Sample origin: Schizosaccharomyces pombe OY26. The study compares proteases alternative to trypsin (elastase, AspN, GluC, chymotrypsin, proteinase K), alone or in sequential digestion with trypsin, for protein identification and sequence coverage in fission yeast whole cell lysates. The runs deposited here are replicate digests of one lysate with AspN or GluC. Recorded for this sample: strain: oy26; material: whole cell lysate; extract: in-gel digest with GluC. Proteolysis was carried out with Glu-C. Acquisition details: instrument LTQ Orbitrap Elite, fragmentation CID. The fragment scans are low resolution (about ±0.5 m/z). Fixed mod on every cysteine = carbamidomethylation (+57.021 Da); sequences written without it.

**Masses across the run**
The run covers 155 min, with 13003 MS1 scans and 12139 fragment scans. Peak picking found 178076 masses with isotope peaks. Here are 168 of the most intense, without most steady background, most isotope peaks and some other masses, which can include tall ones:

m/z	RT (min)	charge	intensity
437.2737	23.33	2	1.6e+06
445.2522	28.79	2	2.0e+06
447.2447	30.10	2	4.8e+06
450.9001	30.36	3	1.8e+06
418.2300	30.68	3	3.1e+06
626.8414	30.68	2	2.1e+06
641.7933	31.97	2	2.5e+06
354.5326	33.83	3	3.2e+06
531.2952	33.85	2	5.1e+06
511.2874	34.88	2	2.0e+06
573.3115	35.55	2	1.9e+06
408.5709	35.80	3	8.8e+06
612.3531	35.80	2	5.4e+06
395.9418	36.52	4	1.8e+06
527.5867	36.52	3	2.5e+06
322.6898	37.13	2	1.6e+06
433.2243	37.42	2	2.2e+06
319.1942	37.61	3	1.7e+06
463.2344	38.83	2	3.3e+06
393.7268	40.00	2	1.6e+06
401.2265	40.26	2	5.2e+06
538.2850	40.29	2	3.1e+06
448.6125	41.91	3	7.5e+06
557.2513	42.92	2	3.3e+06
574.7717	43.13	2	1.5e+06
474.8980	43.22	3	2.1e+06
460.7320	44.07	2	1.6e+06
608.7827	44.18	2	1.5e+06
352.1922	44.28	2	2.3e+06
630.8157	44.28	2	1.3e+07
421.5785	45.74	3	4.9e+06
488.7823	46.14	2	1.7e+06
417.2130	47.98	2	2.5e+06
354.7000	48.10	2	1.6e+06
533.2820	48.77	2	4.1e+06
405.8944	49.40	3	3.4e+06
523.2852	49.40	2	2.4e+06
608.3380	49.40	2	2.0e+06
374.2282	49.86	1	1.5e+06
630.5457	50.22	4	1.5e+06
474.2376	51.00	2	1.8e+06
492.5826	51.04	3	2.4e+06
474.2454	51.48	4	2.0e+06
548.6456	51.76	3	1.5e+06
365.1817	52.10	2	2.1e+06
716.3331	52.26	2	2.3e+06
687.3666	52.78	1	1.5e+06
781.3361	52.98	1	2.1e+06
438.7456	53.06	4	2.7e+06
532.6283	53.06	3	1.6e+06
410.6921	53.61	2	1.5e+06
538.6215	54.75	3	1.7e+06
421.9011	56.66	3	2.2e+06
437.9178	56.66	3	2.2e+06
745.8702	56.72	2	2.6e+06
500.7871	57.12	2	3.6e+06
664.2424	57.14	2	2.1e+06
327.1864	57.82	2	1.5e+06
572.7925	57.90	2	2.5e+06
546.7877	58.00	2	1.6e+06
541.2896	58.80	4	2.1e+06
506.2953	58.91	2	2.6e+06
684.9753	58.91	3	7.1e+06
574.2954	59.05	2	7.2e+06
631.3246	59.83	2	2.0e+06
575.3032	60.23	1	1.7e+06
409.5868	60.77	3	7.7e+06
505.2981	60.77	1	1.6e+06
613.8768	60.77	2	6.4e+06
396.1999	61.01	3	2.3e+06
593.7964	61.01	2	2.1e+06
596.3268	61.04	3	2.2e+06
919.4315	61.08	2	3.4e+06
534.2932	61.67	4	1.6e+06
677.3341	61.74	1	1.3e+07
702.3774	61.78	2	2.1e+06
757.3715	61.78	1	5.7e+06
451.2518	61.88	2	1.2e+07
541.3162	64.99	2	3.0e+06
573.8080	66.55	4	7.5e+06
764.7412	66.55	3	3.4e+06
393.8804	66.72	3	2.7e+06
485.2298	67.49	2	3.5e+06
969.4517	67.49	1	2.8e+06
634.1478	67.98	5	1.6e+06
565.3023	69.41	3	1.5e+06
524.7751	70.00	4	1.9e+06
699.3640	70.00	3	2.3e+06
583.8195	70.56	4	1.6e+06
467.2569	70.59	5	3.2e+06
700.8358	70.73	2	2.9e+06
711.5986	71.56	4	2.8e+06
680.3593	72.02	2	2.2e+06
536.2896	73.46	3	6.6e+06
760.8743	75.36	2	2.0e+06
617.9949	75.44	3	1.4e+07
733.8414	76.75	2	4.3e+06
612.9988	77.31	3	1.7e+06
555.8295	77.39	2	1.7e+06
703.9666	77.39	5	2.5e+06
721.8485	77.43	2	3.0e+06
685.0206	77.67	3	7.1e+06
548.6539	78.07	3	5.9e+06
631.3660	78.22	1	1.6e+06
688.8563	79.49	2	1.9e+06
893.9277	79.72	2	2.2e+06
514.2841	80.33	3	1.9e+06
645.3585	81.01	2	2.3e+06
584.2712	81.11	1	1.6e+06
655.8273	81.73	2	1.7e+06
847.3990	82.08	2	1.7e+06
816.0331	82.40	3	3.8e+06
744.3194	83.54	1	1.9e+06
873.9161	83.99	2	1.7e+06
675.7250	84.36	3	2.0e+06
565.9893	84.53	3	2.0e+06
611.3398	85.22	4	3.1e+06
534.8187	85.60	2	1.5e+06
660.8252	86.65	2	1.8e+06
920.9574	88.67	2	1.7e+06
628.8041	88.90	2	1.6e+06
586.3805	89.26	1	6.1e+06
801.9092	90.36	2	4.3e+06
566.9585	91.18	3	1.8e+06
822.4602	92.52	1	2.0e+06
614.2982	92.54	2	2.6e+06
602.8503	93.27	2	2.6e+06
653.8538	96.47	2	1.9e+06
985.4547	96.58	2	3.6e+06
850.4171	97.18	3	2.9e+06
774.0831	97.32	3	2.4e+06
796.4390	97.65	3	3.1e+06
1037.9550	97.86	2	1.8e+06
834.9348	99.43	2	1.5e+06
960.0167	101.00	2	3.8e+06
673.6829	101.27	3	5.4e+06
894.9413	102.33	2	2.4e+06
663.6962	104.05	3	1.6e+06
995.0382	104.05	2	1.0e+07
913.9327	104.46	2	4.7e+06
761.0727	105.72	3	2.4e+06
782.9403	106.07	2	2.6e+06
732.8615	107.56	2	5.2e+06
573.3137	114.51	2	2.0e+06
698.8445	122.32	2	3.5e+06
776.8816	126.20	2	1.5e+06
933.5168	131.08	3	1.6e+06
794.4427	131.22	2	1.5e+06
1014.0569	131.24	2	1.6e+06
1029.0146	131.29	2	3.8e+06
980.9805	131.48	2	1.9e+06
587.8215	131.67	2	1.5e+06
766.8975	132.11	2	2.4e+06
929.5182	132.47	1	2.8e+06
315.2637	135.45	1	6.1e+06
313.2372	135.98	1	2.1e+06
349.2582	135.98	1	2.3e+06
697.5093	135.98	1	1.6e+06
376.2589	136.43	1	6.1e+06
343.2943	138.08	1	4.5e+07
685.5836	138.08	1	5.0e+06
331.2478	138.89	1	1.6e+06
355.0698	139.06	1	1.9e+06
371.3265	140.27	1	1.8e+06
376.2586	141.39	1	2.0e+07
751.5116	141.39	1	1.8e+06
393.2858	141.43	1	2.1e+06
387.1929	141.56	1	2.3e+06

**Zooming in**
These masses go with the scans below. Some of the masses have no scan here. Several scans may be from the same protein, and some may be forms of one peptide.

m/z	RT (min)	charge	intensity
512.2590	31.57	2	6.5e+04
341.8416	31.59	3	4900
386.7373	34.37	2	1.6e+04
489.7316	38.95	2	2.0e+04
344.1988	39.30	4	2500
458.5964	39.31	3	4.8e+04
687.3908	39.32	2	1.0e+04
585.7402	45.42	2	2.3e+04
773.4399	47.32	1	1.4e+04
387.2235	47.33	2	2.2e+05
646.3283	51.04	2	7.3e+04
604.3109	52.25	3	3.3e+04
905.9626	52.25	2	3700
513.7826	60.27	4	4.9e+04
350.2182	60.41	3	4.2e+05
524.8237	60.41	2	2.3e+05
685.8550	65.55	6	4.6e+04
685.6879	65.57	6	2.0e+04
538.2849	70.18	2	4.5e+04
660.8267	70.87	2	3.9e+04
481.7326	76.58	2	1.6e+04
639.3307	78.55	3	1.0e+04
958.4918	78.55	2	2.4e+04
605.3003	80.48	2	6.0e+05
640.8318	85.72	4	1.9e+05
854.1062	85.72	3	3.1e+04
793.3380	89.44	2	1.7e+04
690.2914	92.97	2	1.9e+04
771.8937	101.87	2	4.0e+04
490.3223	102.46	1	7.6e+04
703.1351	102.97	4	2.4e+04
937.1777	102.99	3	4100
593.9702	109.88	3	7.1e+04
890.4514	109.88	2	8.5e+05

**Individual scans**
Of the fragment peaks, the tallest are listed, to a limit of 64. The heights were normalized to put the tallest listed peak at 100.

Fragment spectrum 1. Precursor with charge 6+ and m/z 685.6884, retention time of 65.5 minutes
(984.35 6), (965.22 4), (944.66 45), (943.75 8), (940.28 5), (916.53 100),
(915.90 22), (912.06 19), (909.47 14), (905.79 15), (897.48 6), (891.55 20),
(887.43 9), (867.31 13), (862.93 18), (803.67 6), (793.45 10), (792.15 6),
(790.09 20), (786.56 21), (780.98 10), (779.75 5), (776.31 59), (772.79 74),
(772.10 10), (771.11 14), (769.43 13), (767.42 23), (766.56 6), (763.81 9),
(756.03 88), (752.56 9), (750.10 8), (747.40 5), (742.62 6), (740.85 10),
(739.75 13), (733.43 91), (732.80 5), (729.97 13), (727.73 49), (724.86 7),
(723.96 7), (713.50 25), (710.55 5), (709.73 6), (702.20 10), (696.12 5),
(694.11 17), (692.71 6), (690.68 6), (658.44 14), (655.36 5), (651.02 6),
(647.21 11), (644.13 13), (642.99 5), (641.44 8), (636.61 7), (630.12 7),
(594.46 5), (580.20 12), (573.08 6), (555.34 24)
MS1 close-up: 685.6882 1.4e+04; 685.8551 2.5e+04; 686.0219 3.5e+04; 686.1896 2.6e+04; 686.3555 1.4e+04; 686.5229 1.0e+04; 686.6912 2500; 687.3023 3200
Peak labels:
m/z 916.53: y8
m/z 772.79: b20³⁺
Top hit: TNNLKKTVYLIRHGQAQHNVGPDEDHNIRDPVLTSE
Estimated probability: 0.30
Source protein: Probable phosphatase SPAC5H10.03 (SPAC5H10.03, Q09676), if the peptide is right

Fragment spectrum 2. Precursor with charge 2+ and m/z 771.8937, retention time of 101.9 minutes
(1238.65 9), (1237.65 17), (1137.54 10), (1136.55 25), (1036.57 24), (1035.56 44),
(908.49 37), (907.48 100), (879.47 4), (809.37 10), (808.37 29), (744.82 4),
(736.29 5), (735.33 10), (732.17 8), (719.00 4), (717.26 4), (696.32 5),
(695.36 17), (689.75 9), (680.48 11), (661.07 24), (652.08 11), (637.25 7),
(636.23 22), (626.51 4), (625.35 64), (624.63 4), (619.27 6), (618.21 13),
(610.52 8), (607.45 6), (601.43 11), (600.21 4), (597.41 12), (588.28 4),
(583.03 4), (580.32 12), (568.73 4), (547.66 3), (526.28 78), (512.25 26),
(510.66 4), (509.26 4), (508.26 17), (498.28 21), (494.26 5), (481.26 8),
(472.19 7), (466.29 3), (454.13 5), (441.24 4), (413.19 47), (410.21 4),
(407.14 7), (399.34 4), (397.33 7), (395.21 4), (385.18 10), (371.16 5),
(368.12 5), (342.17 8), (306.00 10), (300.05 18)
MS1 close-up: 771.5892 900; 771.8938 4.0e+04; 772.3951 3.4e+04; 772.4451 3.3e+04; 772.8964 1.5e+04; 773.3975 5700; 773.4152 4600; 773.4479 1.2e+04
Peak labels:
m/z 306.00: y3
m/z 407.14: y4
m/z 508.26: y5
m/z 636.23: y6
m/z 735.33: y7
m/z 580.32: b4
m/z 695.36: b5
m/z 808.37: b6
m/z 907.48: b7
m/z 1035.56: b8
m/z 1136.55: b9
m/z 1237.65: b10
m/z 618.21: y6-H2O
m/z 717.26: y7-H2O
m/z 399.34: b3-H2O
m/z 879.47: a7
m/z 509.26: y5+i
m/z 637.25: y6+i
m/z 696.32: b5+i
m/z 736.29: y7+i
m/z 809.37: b6+i
m/z 908.49: b7+i
m/z 1036.57: b8+i
m/z 1137.54: b9+i
m/z 1238.65: b10+i
Top hit: FRIYDLVQTTTGE
Estimated probability: 0.99
Source protein: Probable phosphatase SPAC5H10.03 (SPAC5H10.03, Q09676)

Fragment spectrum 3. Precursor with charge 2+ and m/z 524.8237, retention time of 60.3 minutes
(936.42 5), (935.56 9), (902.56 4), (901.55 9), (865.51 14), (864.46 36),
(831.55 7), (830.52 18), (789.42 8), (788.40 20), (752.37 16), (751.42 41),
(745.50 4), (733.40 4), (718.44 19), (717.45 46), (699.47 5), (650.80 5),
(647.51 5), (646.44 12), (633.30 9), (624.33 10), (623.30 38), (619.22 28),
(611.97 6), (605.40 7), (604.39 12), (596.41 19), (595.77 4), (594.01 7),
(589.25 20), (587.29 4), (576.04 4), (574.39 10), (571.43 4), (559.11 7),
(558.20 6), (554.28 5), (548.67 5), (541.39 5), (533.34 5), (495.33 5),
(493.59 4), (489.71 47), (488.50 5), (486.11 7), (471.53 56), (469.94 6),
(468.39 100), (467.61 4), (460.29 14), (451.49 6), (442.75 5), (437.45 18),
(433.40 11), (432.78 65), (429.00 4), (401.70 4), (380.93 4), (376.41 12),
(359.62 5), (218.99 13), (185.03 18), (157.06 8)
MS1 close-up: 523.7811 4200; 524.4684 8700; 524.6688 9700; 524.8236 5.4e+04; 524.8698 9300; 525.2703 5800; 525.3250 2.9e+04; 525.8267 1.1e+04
Peak labels:
m/z 218.99: y2
m/z 495.33: y4
m/z 623.30: y5
m/z 751.42: y6
m/z 376.41: y6²⁺
m/z 864.46: y7
m/z 432.78: y7²⁺
m/z 935.56: y8
m/z 468.39: y8²⁺
m/z 185.03: b2
m/z 554.28: b5
m/z 717.45: b6
m/z 830.52: b7
m/z 901.55: b8
m/z 733.40: y6-H2O
m/z 699.47: b6-H2O
m/z 157.06: a2
m/z 624.33: y5+i
m/z 718.44: b6+i
m/z 752.37: y6+i
m/z 831.55: b7+i
m/z 865.51: y7+i
m/z 902.56: b8+i
m/z 936.42: y8+i
Top hit: IALKKYLAE
Estimated probability: 0.98
Source protein: Probable phosphatase SPAC5H10.03 (SPAC5H10.03, Q09676)

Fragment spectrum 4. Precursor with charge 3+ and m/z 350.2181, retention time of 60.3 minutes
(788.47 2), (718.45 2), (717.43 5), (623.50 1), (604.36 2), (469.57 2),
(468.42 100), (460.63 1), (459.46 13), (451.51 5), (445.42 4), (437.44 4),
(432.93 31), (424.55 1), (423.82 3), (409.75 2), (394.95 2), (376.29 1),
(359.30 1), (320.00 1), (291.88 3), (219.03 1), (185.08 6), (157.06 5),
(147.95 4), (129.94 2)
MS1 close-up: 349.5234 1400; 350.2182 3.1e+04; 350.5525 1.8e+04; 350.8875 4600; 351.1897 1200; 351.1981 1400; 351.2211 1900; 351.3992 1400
The same neutral mass as scan 3, in a different charge state and at about the same time. Recurring here: that scan's b2, b6, y2, y7²⁺ and y8²⁺.
Peak labels:
m/z 147.95: y1
m/z 219.03: y2
m/z 432.93: y7²⁺
m/z 468.42: y8²⁺
m/z 185.08: b2
m/z 717.43: b6
m/z 451.51: b8²⁺
m/z 423.82: y7-H2O²⁺
m/z 459.46: y8-H2O²⁺
m/z 157.06: a2
m/z 718.45: b6+i
Top hit: IALKKYLAE
Estimated probability: 0.99
Source protein: Probable phosphatase SPAC5H10.03 (SPAC5H10.03, Q09676)

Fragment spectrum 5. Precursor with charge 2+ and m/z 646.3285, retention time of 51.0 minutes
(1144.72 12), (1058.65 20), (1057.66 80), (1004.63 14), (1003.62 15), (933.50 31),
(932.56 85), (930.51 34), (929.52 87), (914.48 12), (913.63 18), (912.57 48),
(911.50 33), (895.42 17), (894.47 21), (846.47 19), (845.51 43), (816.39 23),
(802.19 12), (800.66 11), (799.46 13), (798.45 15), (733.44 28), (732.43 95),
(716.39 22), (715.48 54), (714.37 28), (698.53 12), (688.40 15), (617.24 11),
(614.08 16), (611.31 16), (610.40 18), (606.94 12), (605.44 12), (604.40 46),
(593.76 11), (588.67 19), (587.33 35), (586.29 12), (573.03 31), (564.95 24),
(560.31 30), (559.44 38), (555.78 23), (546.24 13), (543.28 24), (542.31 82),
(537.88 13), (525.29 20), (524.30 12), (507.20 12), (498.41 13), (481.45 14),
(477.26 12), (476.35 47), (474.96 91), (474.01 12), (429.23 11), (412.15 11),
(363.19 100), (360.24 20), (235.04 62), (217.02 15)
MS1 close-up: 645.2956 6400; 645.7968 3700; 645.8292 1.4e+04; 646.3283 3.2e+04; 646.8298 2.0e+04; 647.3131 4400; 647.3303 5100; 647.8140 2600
Peak labels:
m/z 235.04: y2
m/z 363.19: y3
m/z 476.35: y4
m/z 604.40: y5
m/z 732.43: y6
m/z 845.51: y7
m/z 932.56: y8
m/z 1003.62: y9
m/z 559.44: y10²⁺
m/z 360.24: b4
m/z 688.40: b7
m/z 816.39: b8
m/z 929.52: b9
m/z 1057.66: b10
m/z 1144.72: b11
m/z 573.03: b11²⁺
m/z 587.33: y5-NH3
m/z 429.23: b5-H2O
m/z 542.31: b6-H2O
m/z 798.45: b8-H2O
m/z 911.50: b9-H2O
m/z 477.26: y4+i
m/z 605.44: y5+i
m/z 733.44: y6+i
m/z 846.47: y7+i
m/z 930.51: b9+i
m/z 933.50: y8+i
m/z 1058.65: b10+i
Top hit: SSNASIQQLKSE
Estimated probability: 0.99
Source protein: Uncharacterized calcium-binding protein C800.10c (SPBC800.10c, Q9HGL2)

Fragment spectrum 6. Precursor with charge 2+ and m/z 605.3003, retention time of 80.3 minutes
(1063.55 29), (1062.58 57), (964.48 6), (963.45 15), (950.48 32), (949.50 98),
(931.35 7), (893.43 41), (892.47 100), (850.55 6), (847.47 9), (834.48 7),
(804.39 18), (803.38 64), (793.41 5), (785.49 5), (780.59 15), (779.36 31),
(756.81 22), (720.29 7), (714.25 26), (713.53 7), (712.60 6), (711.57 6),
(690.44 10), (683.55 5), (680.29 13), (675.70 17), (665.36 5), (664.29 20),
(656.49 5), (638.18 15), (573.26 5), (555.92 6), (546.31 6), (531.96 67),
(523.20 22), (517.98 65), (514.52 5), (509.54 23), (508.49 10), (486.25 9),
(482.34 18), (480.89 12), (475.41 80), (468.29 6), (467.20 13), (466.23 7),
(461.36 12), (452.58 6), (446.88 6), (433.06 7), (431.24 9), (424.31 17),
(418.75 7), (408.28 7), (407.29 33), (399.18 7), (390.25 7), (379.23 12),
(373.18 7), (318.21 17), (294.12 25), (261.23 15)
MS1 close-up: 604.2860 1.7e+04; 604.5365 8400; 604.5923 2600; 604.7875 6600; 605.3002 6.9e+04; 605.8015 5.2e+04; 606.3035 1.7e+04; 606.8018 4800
Peak labels:
m/z 261.23: y2
m/z 318.21: y3
m/z 431.24: y4
m/z 546.31: y5
m/z 803.38: y7
m/z 555.92: y10²⁺
m/z 294.12: b3
m/z 407.29: b4
m/z 664.29: b6
m/z 779.36: b7
m/z 892.47: b8
m/z 949.50: b9
m/z 475.41: b9²⁺
m/z 1062.58: b10
m/z 531.96: b10²⁺
m/z 785.49: y7-H2O
m/z 486.25: b5-H2O
m/z 379.23: a4
m/z 408.28: b4+i
m/z 665.36: b6+i
m/z 804.39: y7+i
m/z 893.43: b8+i
m/z 950.48: b9+i
m/z 1063.55: b10+i
Top hit: VGHLPCDIGLE
Estimated probability: 0.99
Source protein: Probable phosphatase SPAC5H10.03 (SPAC5H10.03, Q09676)

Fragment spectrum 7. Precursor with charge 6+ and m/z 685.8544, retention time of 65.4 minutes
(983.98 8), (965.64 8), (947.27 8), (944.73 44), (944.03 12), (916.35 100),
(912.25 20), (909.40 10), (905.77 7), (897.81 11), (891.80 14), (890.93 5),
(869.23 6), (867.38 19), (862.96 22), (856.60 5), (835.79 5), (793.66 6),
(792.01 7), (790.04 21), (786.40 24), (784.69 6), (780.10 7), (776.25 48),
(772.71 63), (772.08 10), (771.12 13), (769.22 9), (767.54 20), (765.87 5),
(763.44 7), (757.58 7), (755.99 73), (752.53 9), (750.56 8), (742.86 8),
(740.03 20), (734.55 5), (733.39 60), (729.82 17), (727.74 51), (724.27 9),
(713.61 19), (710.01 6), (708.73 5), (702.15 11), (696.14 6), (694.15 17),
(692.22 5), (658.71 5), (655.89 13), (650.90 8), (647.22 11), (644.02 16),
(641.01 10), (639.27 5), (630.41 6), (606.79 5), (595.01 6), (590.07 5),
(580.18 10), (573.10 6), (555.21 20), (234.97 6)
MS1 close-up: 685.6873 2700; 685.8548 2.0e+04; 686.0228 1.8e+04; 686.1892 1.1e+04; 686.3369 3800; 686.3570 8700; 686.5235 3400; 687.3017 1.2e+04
Peak labels:
m/z 234.97: y2
m/z 916.35: y8
m/z 641.01: y11²⁺
m/z 740.03: b19³⁺
m/z 944.03: b25³⁺
Top hit: TNNLKKTVYLIRHGQAQHNVGPDEDHNIRDPVLTSE with an M+1 precursor
Estimated probability: 0.45
Competing matches: TN[Deamidated]NLKKTVYLIRHGQAQHNVGPDEDHNIRDPVLTSE (0.10); TNN[Deamidated]LKKTVYLIRHGQAQHNVGPDEDHNIRDPVLTSE (0.05); TNNLKKTVYLIRHGQAQHNVGPDEDHN[Deamidated]IRDPVLTSE (0.05)
The 1 Da shift has two readings: isotope or deamidation.
Source protein: Probable phosphatase SPAC5H10.03 (SPAC5H10.03, Q09676), if the peptide is right

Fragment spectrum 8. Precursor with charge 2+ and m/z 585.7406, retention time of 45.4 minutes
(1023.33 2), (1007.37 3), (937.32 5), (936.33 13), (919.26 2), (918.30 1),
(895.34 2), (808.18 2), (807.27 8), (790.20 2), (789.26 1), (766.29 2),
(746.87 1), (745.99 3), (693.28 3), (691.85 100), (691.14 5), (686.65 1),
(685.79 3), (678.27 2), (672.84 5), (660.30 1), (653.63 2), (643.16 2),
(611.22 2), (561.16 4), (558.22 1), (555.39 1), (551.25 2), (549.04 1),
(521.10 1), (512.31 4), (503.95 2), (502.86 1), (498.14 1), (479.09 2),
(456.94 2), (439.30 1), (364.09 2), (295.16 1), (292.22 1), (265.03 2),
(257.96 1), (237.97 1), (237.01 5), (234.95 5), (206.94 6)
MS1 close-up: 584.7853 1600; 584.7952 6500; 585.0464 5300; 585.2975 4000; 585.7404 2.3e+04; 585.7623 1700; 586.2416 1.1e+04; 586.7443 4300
Peak labels:
m/z 561.16: y4
m/z 807.27: y6
m/z 936.33: y7
m/z 1007.37: y8
m/z 234.95: b2
m/z 364.09: b3
m/z 479.09: b4
m/z 766.29: b6
m/z 895.34: b7
m/z 1023.33: b8
m/z 919.26: y7-NH3
m/z 206.94: a2
m/z 808.18: y6+i
m/z 937.32: y7+i
Top hit: YAEDMREQE
Estimated probability: 0.99
Source protein: Secretory component protein psh3 (psh3, Q9Y876)

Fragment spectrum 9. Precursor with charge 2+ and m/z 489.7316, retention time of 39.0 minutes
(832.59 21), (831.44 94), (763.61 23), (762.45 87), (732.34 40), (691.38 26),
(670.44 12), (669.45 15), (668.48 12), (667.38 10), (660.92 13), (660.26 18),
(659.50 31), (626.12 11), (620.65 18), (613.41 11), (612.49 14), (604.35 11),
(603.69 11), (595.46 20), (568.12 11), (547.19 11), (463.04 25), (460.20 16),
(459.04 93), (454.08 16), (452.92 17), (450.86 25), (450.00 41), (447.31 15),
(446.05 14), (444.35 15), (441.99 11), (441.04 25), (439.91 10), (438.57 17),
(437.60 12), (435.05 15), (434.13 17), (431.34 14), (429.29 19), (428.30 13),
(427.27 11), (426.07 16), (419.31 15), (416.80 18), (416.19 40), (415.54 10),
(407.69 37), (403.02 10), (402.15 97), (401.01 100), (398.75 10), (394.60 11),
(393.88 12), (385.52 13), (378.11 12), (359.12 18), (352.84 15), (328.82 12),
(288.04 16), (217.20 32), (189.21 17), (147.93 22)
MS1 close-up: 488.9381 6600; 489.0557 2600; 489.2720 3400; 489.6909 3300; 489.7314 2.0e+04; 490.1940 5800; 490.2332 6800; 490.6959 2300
Peak labels:
m/z 147.93: y1
m/z 378.11: y3
m/z 691.38: y6
m/z 762.45: y7
m/z 217.20: b2
m/z 288.04: b3
m/z 359.12: b4
m/z 732.34: b7
m/z 831.44: b8
m/z 416.19: b8²⁺
m/z 189.21: a2
m/z 763.61: y7+i
m/z 832.59: b8+i
Top hit: SEAAKNMVE
Estimated probability: 0.99
Source protein: Uncharacterized calcium-binding protein C800.10c (SPBC800.10c, Q9HGL2)

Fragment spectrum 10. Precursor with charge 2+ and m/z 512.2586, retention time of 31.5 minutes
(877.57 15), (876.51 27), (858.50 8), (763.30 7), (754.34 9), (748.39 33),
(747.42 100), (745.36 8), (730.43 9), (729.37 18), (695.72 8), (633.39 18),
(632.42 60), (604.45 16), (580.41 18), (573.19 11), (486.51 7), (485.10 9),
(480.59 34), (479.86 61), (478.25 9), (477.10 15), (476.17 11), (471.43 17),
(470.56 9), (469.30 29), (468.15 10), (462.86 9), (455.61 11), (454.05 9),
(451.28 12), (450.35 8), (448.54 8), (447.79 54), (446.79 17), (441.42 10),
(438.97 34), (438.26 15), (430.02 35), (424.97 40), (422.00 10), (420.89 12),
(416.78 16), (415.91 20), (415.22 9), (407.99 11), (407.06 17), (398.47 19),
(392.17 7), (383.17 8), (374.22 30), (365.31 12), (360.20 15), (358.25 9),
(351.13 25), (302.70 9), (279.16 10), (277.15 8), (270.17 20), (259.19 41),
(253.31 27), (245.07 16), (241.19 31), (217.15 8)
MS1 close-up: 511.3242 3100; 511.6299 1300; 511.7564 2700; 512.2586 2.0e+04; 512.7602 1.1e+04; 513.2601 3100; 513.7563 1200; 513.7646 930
Peak labels:
m/z 277.15: y2
m/z 392.17: y3
m/z 754.34: y6
m/z 270.17: b2
m/z 469.30: b4
m/z 632.42: b5
m/z 747.42: b6
m/z 876.51: b7
m/z 438.97: b7²⁺
m/z 451.28: b4-H2O
m/z 729.37: b6-H2O
m/z 858.50: b7-H2O
m/z 633.39: b5+i
m/z 748.39: b6+i
m/z 877.57: b7+i
Top hit: IRKAYDEE
Estimated probability: 0.99
Source protein: Uncharacterized calcium-binding protein C800.10c (SPBC800.10c, Q9HGL2)

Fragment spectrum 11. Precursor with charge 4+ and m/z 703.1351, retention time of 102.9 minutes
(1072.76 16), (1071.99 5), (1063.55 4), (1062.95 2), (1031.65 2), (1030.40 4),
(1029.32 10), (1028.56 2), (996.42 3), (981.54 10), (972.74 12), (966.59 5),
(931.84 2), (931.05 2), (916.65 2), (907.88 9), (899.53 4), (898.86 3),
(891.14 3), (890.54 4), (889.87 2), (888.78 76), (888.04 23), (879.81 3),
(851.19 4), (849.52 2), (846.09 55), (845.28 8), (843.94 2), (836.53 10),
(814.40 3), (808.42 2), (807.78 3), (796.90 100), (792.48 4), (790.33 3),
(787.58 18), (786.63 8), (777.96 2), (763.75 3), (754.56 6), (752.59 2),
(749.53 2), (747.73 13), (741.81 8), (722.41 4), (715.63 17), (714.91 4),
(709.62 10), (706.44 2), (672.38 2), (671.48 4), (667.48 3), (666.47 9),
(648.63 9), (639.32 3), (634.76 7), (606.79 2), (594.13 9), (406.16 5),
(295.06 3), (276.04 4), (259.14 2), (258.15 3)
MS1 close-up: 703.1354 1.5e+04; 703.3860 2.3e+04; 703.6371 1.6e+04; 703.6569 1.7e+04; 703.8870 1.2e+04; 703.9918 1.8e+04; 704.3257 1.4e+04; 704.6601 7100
Peak labels:
m/z 276.04: y2
m/z 792.48: b15²⁺
m/z 594.13: b17³⁺
m/z 648.63: b18³⁺
m/z 1028.56: b19²⁺
m/z 747.73: b21³⁺
m/z 796.90: b22³⁺
m/z 258.15: y2-H2O
m/z 981.54: y18-H2O²⁺
Top hit: IALKKYLAEGGPDKVPVYISPFFQE
Estimated probability: 0.90
Source protein: Probable phosphatase SPAC5H10.03 (SPAC5H10.03, Q09676)

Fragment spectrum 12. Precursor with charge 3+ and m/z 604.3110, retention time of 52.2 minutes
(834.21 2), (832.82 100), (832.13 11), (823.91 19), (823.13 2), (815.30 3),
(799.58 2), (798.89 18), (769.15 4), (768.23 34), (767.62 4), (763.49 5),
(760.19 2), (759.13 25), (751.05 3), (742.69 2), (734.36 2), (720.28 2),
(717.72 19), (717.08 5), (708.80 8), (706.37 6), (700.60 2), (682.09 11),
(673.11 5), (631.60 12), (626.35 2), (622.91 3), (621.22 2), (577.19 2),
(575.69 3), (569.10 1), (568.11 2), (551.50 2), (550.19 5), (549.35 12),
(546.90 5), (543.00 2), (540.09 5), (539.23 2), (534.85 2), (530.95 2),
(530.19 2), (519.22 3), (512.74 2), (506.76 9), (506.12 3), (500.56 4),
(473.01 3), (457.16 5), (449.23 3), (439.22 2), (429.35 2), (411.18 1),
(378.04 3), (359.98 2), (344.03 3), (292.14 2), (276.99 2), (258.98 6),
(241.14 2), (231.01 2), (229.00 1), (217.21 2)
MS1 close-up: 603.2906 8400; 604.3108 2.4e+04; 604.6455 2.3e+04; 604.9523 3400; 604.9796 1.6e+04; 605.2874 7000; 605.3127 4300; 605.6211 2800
Peak labels:
m/z 276.99: y2
m/z 378.04: y3
m/z 449.23: y4
m/z 519.22: b4
m/z 631.60: b11²⁺
m/z 682.09: b12²⁺
m/z 717.72: b13²⁺
m/z 768.23: b14²⁺
m/z 832.82: b15²⁺
m/z 759.13: b14-H2O²⁺
m/z 708.80: b13-H2O²⁺ or b13-NH3²⁺
Top hit: YKINNSKTQLATATEE
Estimated probability: 0.99
Source protein: Uncharacterized calcium-binding protein C800.10c (SPBC800.10c, Q9HGL2)

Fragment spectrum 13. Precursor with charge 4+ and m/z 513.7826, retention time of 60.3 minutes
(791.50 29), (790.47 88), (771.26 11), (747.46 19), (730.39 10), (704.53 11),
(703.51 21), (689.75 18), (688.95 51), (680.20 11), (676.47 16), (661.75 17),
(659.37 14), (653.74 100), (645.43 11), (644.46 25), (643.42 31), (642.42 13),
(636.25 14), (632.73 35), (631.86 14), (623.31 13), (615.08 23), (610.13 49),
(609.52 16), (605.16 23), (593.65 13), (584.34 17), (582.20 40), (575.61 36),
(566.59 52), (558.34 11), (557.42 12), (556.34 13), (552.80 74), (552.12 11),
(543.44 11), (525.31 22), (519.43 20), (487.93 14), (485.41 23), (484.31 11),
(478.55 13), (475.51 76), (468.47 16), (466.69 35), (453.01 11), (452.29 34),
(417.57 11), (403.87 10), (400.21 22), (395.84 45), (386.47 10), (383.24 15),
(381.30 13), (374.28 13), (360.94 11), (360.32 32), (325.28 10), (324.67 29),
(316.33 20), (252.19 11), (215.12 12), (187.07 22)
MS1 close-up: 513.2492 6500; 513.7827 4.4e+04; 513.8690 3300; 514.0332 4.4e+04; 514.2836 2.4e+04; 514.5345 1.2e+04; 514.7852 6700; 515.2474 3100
Peak labels:
m/z 519.43: y4
m/z 703.51: y6
m/z 790.47: y7
m/z 395.84: y7²⁺
m/z 452.29: y8²⁺
m/z 552.80: y10²⁺
m/z 610.13: y11²⁺
m/z 653.74: y12²⁺
m/z 688.95: y13²⁺
m/z 400.21: b3
m/z 676.47: b5
m/z 747.46: b6
m/z 374.28: b6²⁺
m/z 475.51: b8²⁺
m/z 575.61: b10²⁺
m/z 631.86: b11²⁺
m/z 659.37: b5-NH3
m/z 730.39: b6-NH3
m/z 566.59: b10-H2O²⁺
m/z 704.53: y6+i
m/z 791.50: y7+i
Top hit: KRDIYASDVTISAIRSKE
Estimated probability: 0.99
Source protein: Probable phosphatase SPAC5H10.03 (SPAC5H10.03, Q09676)

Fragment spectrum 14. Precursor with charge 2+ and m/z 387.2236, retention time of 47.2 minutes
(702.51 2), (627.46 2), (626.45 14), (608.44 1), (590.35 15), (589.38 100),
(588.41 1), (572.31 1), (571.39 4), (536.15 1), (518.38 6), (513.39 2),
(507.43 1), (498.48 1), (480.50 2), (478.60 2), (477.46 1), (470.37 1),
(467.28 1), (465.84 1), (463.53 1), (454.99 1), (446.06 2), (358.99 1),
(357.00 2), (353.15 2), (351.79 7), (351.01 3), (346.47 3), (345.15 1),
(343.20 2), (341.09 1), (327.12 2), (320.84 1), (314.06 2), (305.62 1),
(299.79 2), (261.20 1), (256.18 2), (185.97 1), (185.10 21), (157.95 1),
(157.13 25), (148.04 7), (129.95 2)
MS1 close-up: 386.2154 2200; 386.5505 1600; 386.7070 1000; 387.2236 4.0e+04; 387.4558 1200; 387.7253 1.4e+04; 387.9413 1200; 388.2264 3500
Peak labels:
m/z 148.04: y1
m/z 518.38: y4
m/z 589.38: y5
m/z 702.51: y6
m/z 351.79: y6²⁺
m/z 185.10: b2
m/z 256.18: b3
m/z 626.45: b6
m/z 571.39: y5-H2O
m/z 157.13: a2
m/z 590.35: y5+i
m/z 627.46: b6+i
Top hit: ALAKELE
Estimated probability: 0.99
Source protein: Probable phosphatase SPAC5H10.03 (SPAC5H10.03, Q09676) (or a close relative)

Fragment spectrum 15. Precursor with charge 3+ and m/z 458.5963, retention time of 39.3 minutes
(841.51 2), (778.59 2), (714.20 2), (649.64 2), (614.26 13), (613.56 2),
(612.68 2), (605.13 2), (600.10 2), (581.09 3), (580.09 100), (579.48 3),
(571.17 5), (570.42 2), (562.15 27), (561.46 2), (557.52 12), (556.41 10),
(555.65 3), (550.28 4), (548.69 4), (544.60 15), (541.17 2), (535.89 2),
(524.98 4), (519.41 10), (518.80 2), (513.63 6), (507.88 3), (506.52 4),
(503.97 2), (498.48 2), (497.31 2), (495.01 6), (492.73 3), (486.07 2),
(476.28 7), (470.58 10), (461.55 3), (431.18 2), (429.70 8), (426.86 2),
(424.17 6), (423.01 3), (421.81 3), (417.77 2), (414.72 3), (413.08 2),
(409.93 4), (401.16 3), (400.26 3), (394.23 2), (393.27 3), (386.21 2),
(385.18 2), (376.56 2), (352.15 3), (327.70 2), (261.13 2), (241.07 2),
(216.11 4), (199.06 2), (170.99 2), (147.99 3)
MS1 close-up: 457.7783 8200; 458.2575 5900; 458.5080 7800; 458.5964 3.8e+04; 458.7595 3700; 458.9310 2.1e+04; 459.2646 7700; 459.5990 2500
Peak labels:
m/z 147.99: y1
m/z 495.01: y8²⁺
m/z 544.60: y9²⁺
m/z 580.09: y10²⁺
m/z 216.11: b2
m/z 557.52: b10²⁺
m/z 614.26: b11²⁺
Top hit: SKAVSQRKLDLE
Estimated probability: 0.95
Source protein: Uncharacterized calcium-binding protein C800.10c (SPBC800.10c, Q9HGL2)

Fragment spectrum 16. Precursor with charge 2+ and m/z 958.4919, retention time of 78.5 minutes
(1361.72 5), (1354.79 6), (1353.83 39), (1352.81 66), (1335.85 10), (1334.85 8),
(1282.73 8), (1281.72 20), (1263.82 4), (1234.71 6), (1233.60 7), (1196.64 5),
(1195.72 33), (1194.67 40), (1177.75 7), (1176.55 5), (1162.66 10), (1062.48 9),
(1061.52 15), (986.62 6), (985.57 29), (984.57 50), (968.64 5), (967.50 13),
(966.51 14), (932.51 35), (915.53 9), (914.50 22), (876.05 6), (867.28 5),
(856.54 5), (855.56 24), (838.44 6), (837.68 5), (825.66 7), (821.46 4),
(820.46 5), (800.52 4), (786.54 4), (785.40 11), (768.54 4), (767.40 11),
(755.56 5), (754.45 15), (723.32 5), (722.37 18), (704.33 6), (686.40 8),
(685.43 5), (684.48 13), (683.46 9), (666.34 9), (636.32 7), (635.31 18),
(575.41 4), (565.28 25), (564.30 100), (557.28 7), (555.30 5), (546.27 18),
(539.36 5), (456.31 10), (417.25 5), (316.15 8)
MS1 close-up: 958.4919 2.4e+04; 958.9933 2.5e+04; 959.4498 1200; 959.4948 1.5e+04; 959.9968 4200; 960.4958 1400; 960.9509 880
Peak labels:
m/z 564.30: y5
m/z 635.31: y6
m/z 722.37: y7
m/z 932.51: y9
m/z 1061.52: y10
m/z 1162.66: y11
m/z 1233.60: y12
m/z 1361.72: y13
m/z 555.30: b5
m/z 683.46: b6
m/z 754.45: b7
m/z 855.56: b8
m/z 984.57: b9
m/z 1194.67: b11
m/z 1281.72: b12
m/z 1352.81: b13
m/z 546.27: y5-H2O
m/z 704.33: y7-H2O
m/z 914.50: y9-H2O
m/z 666.34: b6-NH3
m/z 838.44: b8-NH3
m/z 966.51: b9-H2O
m/z 1177.75: b11-NH3
m/z 1263.82: b12-H2O
m/z 565.28: y5+i
m/z 636.32: y6+i
m/z 723.32: y7+i
m/z 755.56: b7+i
m/z 856.54: b8+i
m/z 915.53: y9-H2O+i
m/z 985.57: b9+i
m/z 1062.48: y10+i
m/z 1195.72: b11+i
m/z 1234.71: y12+i
m/z 1282.73: b12+i
m/z 1353.83: b13+i
Top hit: IANKQQATEPISAPFATE
Estimated probability: 0.90
Source protein: Uncharacterized calcium-binding protein C800.10c (SPBC800.10c, Q9HGL2)

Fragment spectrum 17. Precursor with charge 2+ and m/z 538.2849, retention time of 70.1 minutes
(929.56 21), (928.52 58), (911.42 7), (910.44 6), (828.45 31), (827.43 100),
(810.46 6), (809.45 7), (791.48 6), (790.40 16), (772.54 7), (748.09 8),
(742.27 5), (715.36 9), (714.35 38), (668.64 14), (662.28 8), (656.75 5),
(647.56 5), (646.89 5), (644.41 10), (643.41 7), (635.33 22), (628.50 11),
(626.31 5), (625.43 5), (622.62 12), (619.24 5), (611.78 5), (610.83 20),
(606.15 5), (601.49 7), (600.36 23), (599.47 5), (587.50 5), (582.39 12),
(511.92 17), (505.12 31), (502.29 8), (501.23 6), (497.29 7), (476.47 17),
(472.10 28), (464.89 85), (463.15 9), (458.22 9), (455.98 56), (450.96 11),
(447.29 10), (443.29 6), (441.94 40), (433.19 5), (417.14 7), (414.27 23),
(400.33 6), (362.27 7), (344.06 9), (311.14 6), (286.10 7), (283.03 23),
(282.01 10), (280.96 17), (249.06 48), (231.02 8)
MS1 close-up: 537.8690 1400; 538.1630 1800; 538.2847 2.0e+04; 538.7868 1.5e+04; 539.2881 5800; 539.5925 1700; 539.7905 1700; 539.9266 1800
Peak labels:
m/z 249.06: y2
m/z 362.27: y3
m/z 662.28: y6
m/z 790.40: y7
m/z 286.10: b3
m/z 414.27: b4
m/z 501.23: b5
m/z 600.36: b6
m/z 714.35: b7
m/z 827.43: b8
m/z 928.52: b9
m/z 464.89: b9²⁺
m/z 231.02: y2-H2O
m/z 458.22: y4-H2O
m/z 644.41: y6-H2O
m/z 582.39: b6-H2O
m/z 809.45: b8-H2O
m/z 910.44: b9-H2O
m/z 911.42: b9-NH3
m/z 601.49: b6+i
m/z 715.36: b7+i
m/z 791.48: y7+i
m/z 828.45: b8+i
m/z 929.56: b9+i
Top hit: DGLKSVNLTE
Estimated probability: 0.99
Source protein: Uncharacterized calcium-binding protein C800.10c (SPBC800.10c, Q9HGL2)

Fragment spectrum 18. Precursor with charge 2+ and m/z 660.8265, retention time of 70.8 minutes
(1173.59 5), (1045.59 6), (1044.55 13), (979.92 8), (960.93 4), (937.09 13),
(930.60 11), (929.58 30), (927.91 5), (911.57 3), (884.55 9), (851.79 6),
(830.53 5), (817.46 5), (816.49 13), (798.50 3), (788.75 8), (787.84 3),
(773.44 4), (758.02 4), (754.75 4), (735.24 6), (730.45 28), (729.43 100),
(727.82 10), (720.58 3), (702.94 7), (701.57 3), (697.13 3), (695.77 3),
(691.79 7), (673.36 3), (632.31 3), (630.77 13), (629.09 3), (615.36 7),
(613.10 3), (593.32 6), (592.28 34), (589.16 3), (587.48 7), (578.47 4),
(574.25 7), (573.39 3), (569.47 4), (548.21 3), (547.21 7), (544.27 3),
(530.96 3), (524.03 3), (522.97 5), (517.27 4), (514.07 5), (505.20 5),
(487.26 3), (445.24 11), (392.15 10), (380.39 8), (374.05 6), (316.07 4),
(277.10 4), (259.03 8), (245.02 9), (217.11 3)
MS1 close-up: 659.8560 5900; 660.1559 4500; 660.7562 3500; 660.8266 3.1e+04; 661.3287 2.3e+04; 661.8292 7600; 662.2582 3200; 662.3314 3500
Peak labels:
m/z 277.10: y2
m/z 392.15: y3
m/z 505.20: y4
m/z 592.28: y5
m/z 517.27: b4
m/z 729.43: b6
m/z 816.49: b7
m/z 929.58: b8
m/z 1044.55: b9
m/z 1173.59: b10
m/z 487.26: y4-H2O
m/z 574.25: y5-H2O
m/z 673.36: y6-H2O
m/z 798.50: b7-H2O
m/z 911.57: b8-H2O
m/z 593.32: y5+i
m/z 730.45: b6+i
m/z 817.46: b7+i
m/z 930.60: b8+i
m/z 1045.59: b9+i
Top hit: MTQRLVSLDEE
Estimated probability: 0.99
Source protein: Uncharacterized calcium-binding protein C800.10c (SPBC800.10c, Q9HGL2)

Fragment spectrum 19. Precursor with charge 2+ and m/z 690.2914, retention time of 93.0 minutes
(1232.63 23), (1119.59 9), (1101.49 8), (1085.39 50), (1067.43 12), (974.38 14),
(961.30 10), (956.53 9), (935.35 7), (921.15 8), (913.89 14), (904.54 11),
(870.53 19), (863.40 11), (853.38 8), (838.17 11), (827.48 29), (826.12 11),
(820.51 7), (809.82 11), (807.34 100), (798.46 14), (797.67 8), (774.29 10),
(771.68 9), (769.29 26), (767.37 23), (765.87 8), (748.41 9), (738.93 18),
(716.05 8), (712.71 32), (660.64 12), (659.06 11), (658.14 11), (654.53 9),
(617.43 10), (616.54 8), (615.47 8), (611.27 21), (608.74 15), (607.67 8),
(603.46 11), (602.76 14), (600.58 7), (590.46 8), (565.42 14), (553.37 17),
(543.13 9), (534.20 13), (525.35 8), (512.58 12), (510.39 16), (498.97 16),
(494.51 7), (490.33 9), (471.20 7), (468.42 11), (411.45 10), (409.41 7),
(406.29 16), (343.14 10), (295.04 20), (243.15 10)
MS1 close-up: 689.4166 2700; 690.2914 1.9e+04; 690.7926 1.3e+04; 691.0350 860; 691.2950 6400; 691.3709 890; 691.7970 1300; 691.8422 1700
Peak labels:
m/z 295.04: y2
m/z 510.39: y5
m/z 611.27: y6
m/z 712.71: y7
m/z 827.48: y8
m/z 974.38: y9
m/z 243.15: b2
m/z 406.29: b3
m/z 553.37: b4
m/z 769.29: b6
m/z 870.53: b7
m/z 1085.39: b10
m/z 1232.63: b11
m/z 956.53: y9-H2O
m/z 1119.59: y10-H2O
m/z 853.38: b7-NH3
m/z 1067.43: b10-H2O
m/z 525.35: a4
Top hit: NQYFDTTSGAFE
Estimated probability: 0.99
Source protein: Uncharacterized calcium-binding protein C800.10c (SPBC800.10c, Q9HGL2)

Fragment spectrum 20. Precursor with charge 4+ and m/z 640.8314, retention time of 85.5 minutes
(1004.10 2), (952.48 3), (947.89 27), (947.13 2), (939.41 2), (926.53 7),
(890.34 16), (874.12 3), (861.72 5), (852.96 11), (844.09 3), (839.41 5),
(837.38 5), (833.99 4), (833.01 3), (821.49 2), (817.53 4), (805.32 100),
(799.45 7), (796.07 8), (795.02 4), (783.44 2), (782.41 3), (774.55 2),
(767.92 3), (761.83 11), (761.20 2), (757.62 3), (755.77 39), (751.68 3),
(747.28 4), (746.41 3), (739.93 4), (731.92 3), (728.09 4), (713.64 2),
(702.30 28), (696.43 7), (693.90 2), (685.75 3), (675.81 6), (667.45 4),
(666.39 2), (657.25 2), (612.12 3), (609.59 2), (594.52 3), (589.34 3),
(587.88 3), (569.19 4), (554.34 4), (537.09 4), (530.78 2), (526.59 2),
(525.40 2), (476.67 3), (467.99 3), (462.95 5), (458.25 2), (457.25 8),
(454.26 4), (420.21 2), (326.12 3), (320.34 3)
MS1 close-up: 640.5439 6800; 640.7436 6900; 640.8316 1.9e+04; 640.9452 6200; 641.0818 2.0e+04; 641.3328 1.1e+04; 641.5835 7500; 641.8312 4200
Peak labels:
m/z 755.77: y12²⁺
m/z 890.34: y15²⁺
m/z 947.89: y16²⁺
m/z 702.30: y18³⁺
m/z 457.25: b4
m/z 554.34: b5
m/z 667.45: b6
m/z 782.41: b7
m/z 839.41: b8
m/z 952.48: b9
m/z 761.83: b20³⁺
m/z 796.07: y13-H2O²⁺
m/z 821.49: b8-H2O
m/z 805.32: y13²⁺ or b21³⁺
m/z 458.25: b4+i
Top hit: SKQIPIDGIVCSPMRRTLQTME
Estimated probability: 0.99
Source protein: Probable phosphatase SPAC5H10.03 (SPAC5H10.03, Q09676)

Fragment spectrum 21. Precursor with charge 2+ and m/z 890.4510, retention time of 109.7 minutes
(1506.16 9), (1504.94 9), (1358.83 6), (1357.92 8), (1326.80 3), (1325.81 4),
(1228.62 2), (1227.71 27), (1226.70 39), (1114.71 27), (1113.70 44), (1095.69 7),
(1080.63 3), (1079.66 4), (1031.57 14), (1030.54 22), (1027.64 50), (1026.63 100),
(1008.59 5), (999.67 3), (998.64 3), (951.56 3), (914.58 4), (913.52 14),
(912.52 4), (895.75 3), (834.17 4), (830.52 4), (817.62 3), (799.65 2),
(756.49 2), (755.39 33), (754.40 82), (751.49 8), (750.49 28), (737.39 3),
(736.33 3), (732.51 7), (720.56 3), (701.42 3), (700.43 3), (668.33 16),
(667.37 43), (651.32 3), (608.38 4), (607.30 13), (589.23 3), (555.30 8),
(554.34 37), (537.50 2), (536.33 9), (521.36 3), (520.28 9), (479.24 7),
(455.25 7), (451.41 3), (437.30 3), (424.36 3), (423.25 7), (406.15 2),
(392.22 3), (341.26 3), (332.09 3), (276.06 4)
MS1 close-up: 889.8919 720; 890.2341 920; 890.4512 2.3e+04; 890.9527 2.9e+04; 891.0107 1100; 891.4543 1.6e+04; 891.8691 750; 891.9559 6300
Peak labels:
m/z 276.06: y2
m/z 423.25: y3
m/z 667.37: y5
m/z 754.40: y6
m/z 1030.54: y8
m/z 1226.70: y10
m/z 1325.81: y11
m/z 455.25: b5
m/z 554.34: b6
m/z 651.32: b7
m/z 750.49: b8
m/z 913.52: b9
m/z 1026.63: b10
m/z 1113.70: b11
m/z 1357.92: b13
m/z 1504.94: b14
m/z 406.15: y3-NH3
m/z 736.33: y6-H2O
m/z 737.39: y6-NH3
m/z 437.30: b5-H2O
m/z 536.33: b6-H2O
m/z 732.51: b8-H2O
m/z 1008.59: b10-H2O
m/z 1095.69: b11-H2O
m/z 998.64: a10
m/z 424.36: y3+i
m/z 537.50: b6-H2O+i
m/z 555.30: b6+i
m/z 668.33: y5+i
m/z 751.49: b8+i
m/z 755.39: y6+i
m/z 914.58: b9+i
m/z 1027.64: b10+i
m/z 1031.57: y8+i
m/z 1114.71: b11+i
m/z 1227.71: y10+i
m/z 1326.80: y11+i
m/z 1358.83: b13+i
Top hit: GGPDKVPVYISPFFQE
Estimated probability: 0.99
Source protein: Probable phosphatase SPAC5H10.03 (SPAC5H10.03, Q09676)

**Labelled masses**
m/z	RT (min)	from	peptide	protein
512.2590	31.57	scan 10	IRKAYDEE	SPBC800.10c
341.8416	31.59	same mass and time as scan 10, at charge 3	IRKAYDEE	SPBC800.10c
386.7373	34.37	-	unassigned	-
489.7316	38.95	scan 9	SEAAKNMVE	SPBC800.10c
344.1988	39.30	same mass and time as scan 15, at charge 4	SKAVSQRKLDLE	SPBC800.10c
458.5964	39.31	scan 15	SKAVSQRKLDLE	SPBC800.10c
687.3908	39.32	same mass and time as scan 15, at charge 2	SKAVSQRKLDLE	SPBC800.10c
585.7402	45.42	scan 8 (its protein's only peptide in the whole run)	YAEDMREQE	psh3 (rests on one peptide)
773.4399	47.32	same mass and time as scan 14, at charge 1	ALAKELE	SPAC5H10.03 (or a close relative)
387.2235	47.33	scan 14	ALAKELE	SPAC5H10.03 (or a close relative)
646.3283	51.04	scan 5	SSNASIQQLKSE	SPBC800.10c
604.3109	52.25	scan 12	YKINNSKTQLATATEE	SPBC800.10c
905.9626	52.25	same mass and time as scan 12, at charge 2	YKINNSKTQLATATEE	SPBC800.10c
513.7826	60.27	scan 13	KRDIYASDVTISAIRSKE	SPAC5H10.03
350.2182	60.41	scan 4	IALKKYLAE	SPAC5H10.03
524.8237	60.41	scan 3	IALKKYLAE	SPAC5H10.03
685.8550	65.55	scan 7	TNNLKKTVYLIRHGQAQHNVGPDEDHNIRDPVLTSE with an M+1 precursor (only a guess)	SPAC5H10.03, if the peptide is right
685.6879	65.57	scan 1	TNNLKKTVYLIRHGQAQHNVGPDEDHNIRDPVLTSE (only a guess)	SPAC5H10.03, if the peptide is right
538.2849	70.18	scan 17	DGLKSVNLTE	SPBC800.10c
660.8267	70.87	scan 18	MTQRLVSLDEE	SPBC800.10c
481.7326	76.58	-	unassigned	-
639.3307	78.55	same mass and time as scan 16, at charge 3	IANKQQATEPISAPFATE	SPBC800.10c
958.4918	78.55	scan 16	IANKQQATEPISAPFATE	SPBC800.10c
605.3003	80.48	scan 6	VGHLPCDIGLE	SPAC5H10.03
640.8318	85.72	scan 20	SKQIPIDGIVCSPMRRTLQTME	SPAC5H10.03
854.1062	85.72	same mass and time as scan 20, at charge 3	SKQIPIDGIVCSPMRRTLQTME	SPAC5H10.03
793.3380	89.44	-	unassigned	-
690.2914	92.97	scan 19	NQYFDTTSGAFE	SPBC800.10c
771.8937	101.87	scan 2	FRIYDLVQTTTGE	SPAC5H10.03
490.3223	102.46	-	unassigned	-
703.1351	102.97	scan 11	IALKKYLAEGGPDKVPVYISPFFQE	SPAC5H10.03
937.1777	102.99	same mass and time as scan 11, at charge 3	IALKKYLAEGGPDKVPVYISPFFQE	SPAC5H10.03
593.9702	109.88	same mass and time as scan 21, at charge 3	GGPDKVPVYISPFFQE	SPAC5H10.03
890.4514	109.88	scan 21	GGPDKVPVYISPFFQE	SPAC5H10.03

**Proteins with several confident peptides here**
- Scans 2, 3, 4, 6, 11, 13, 14, 20 and 21: 8 peptides of Probable phosphatase SPAC5H10.03 (SPAC5H10.03, Q09676). These scans cover residues 44-108, 132-149 and 198-210 of its 219 residues. 1 of the peptides could also come from a close relative. Scans 1 and 7 may belong here too.
- Scans 5, 9, 10, 12, 15, 16, 17, 18 and 19: 9 peptides of Uncharacterized calcium-binding protein C800.10c (SPBC800.10c, Q9HGL2). These scans cover residues 543-550, 603-623, 641-679, 699-708, 896-913 and 1022-1033 of its 1116 residues.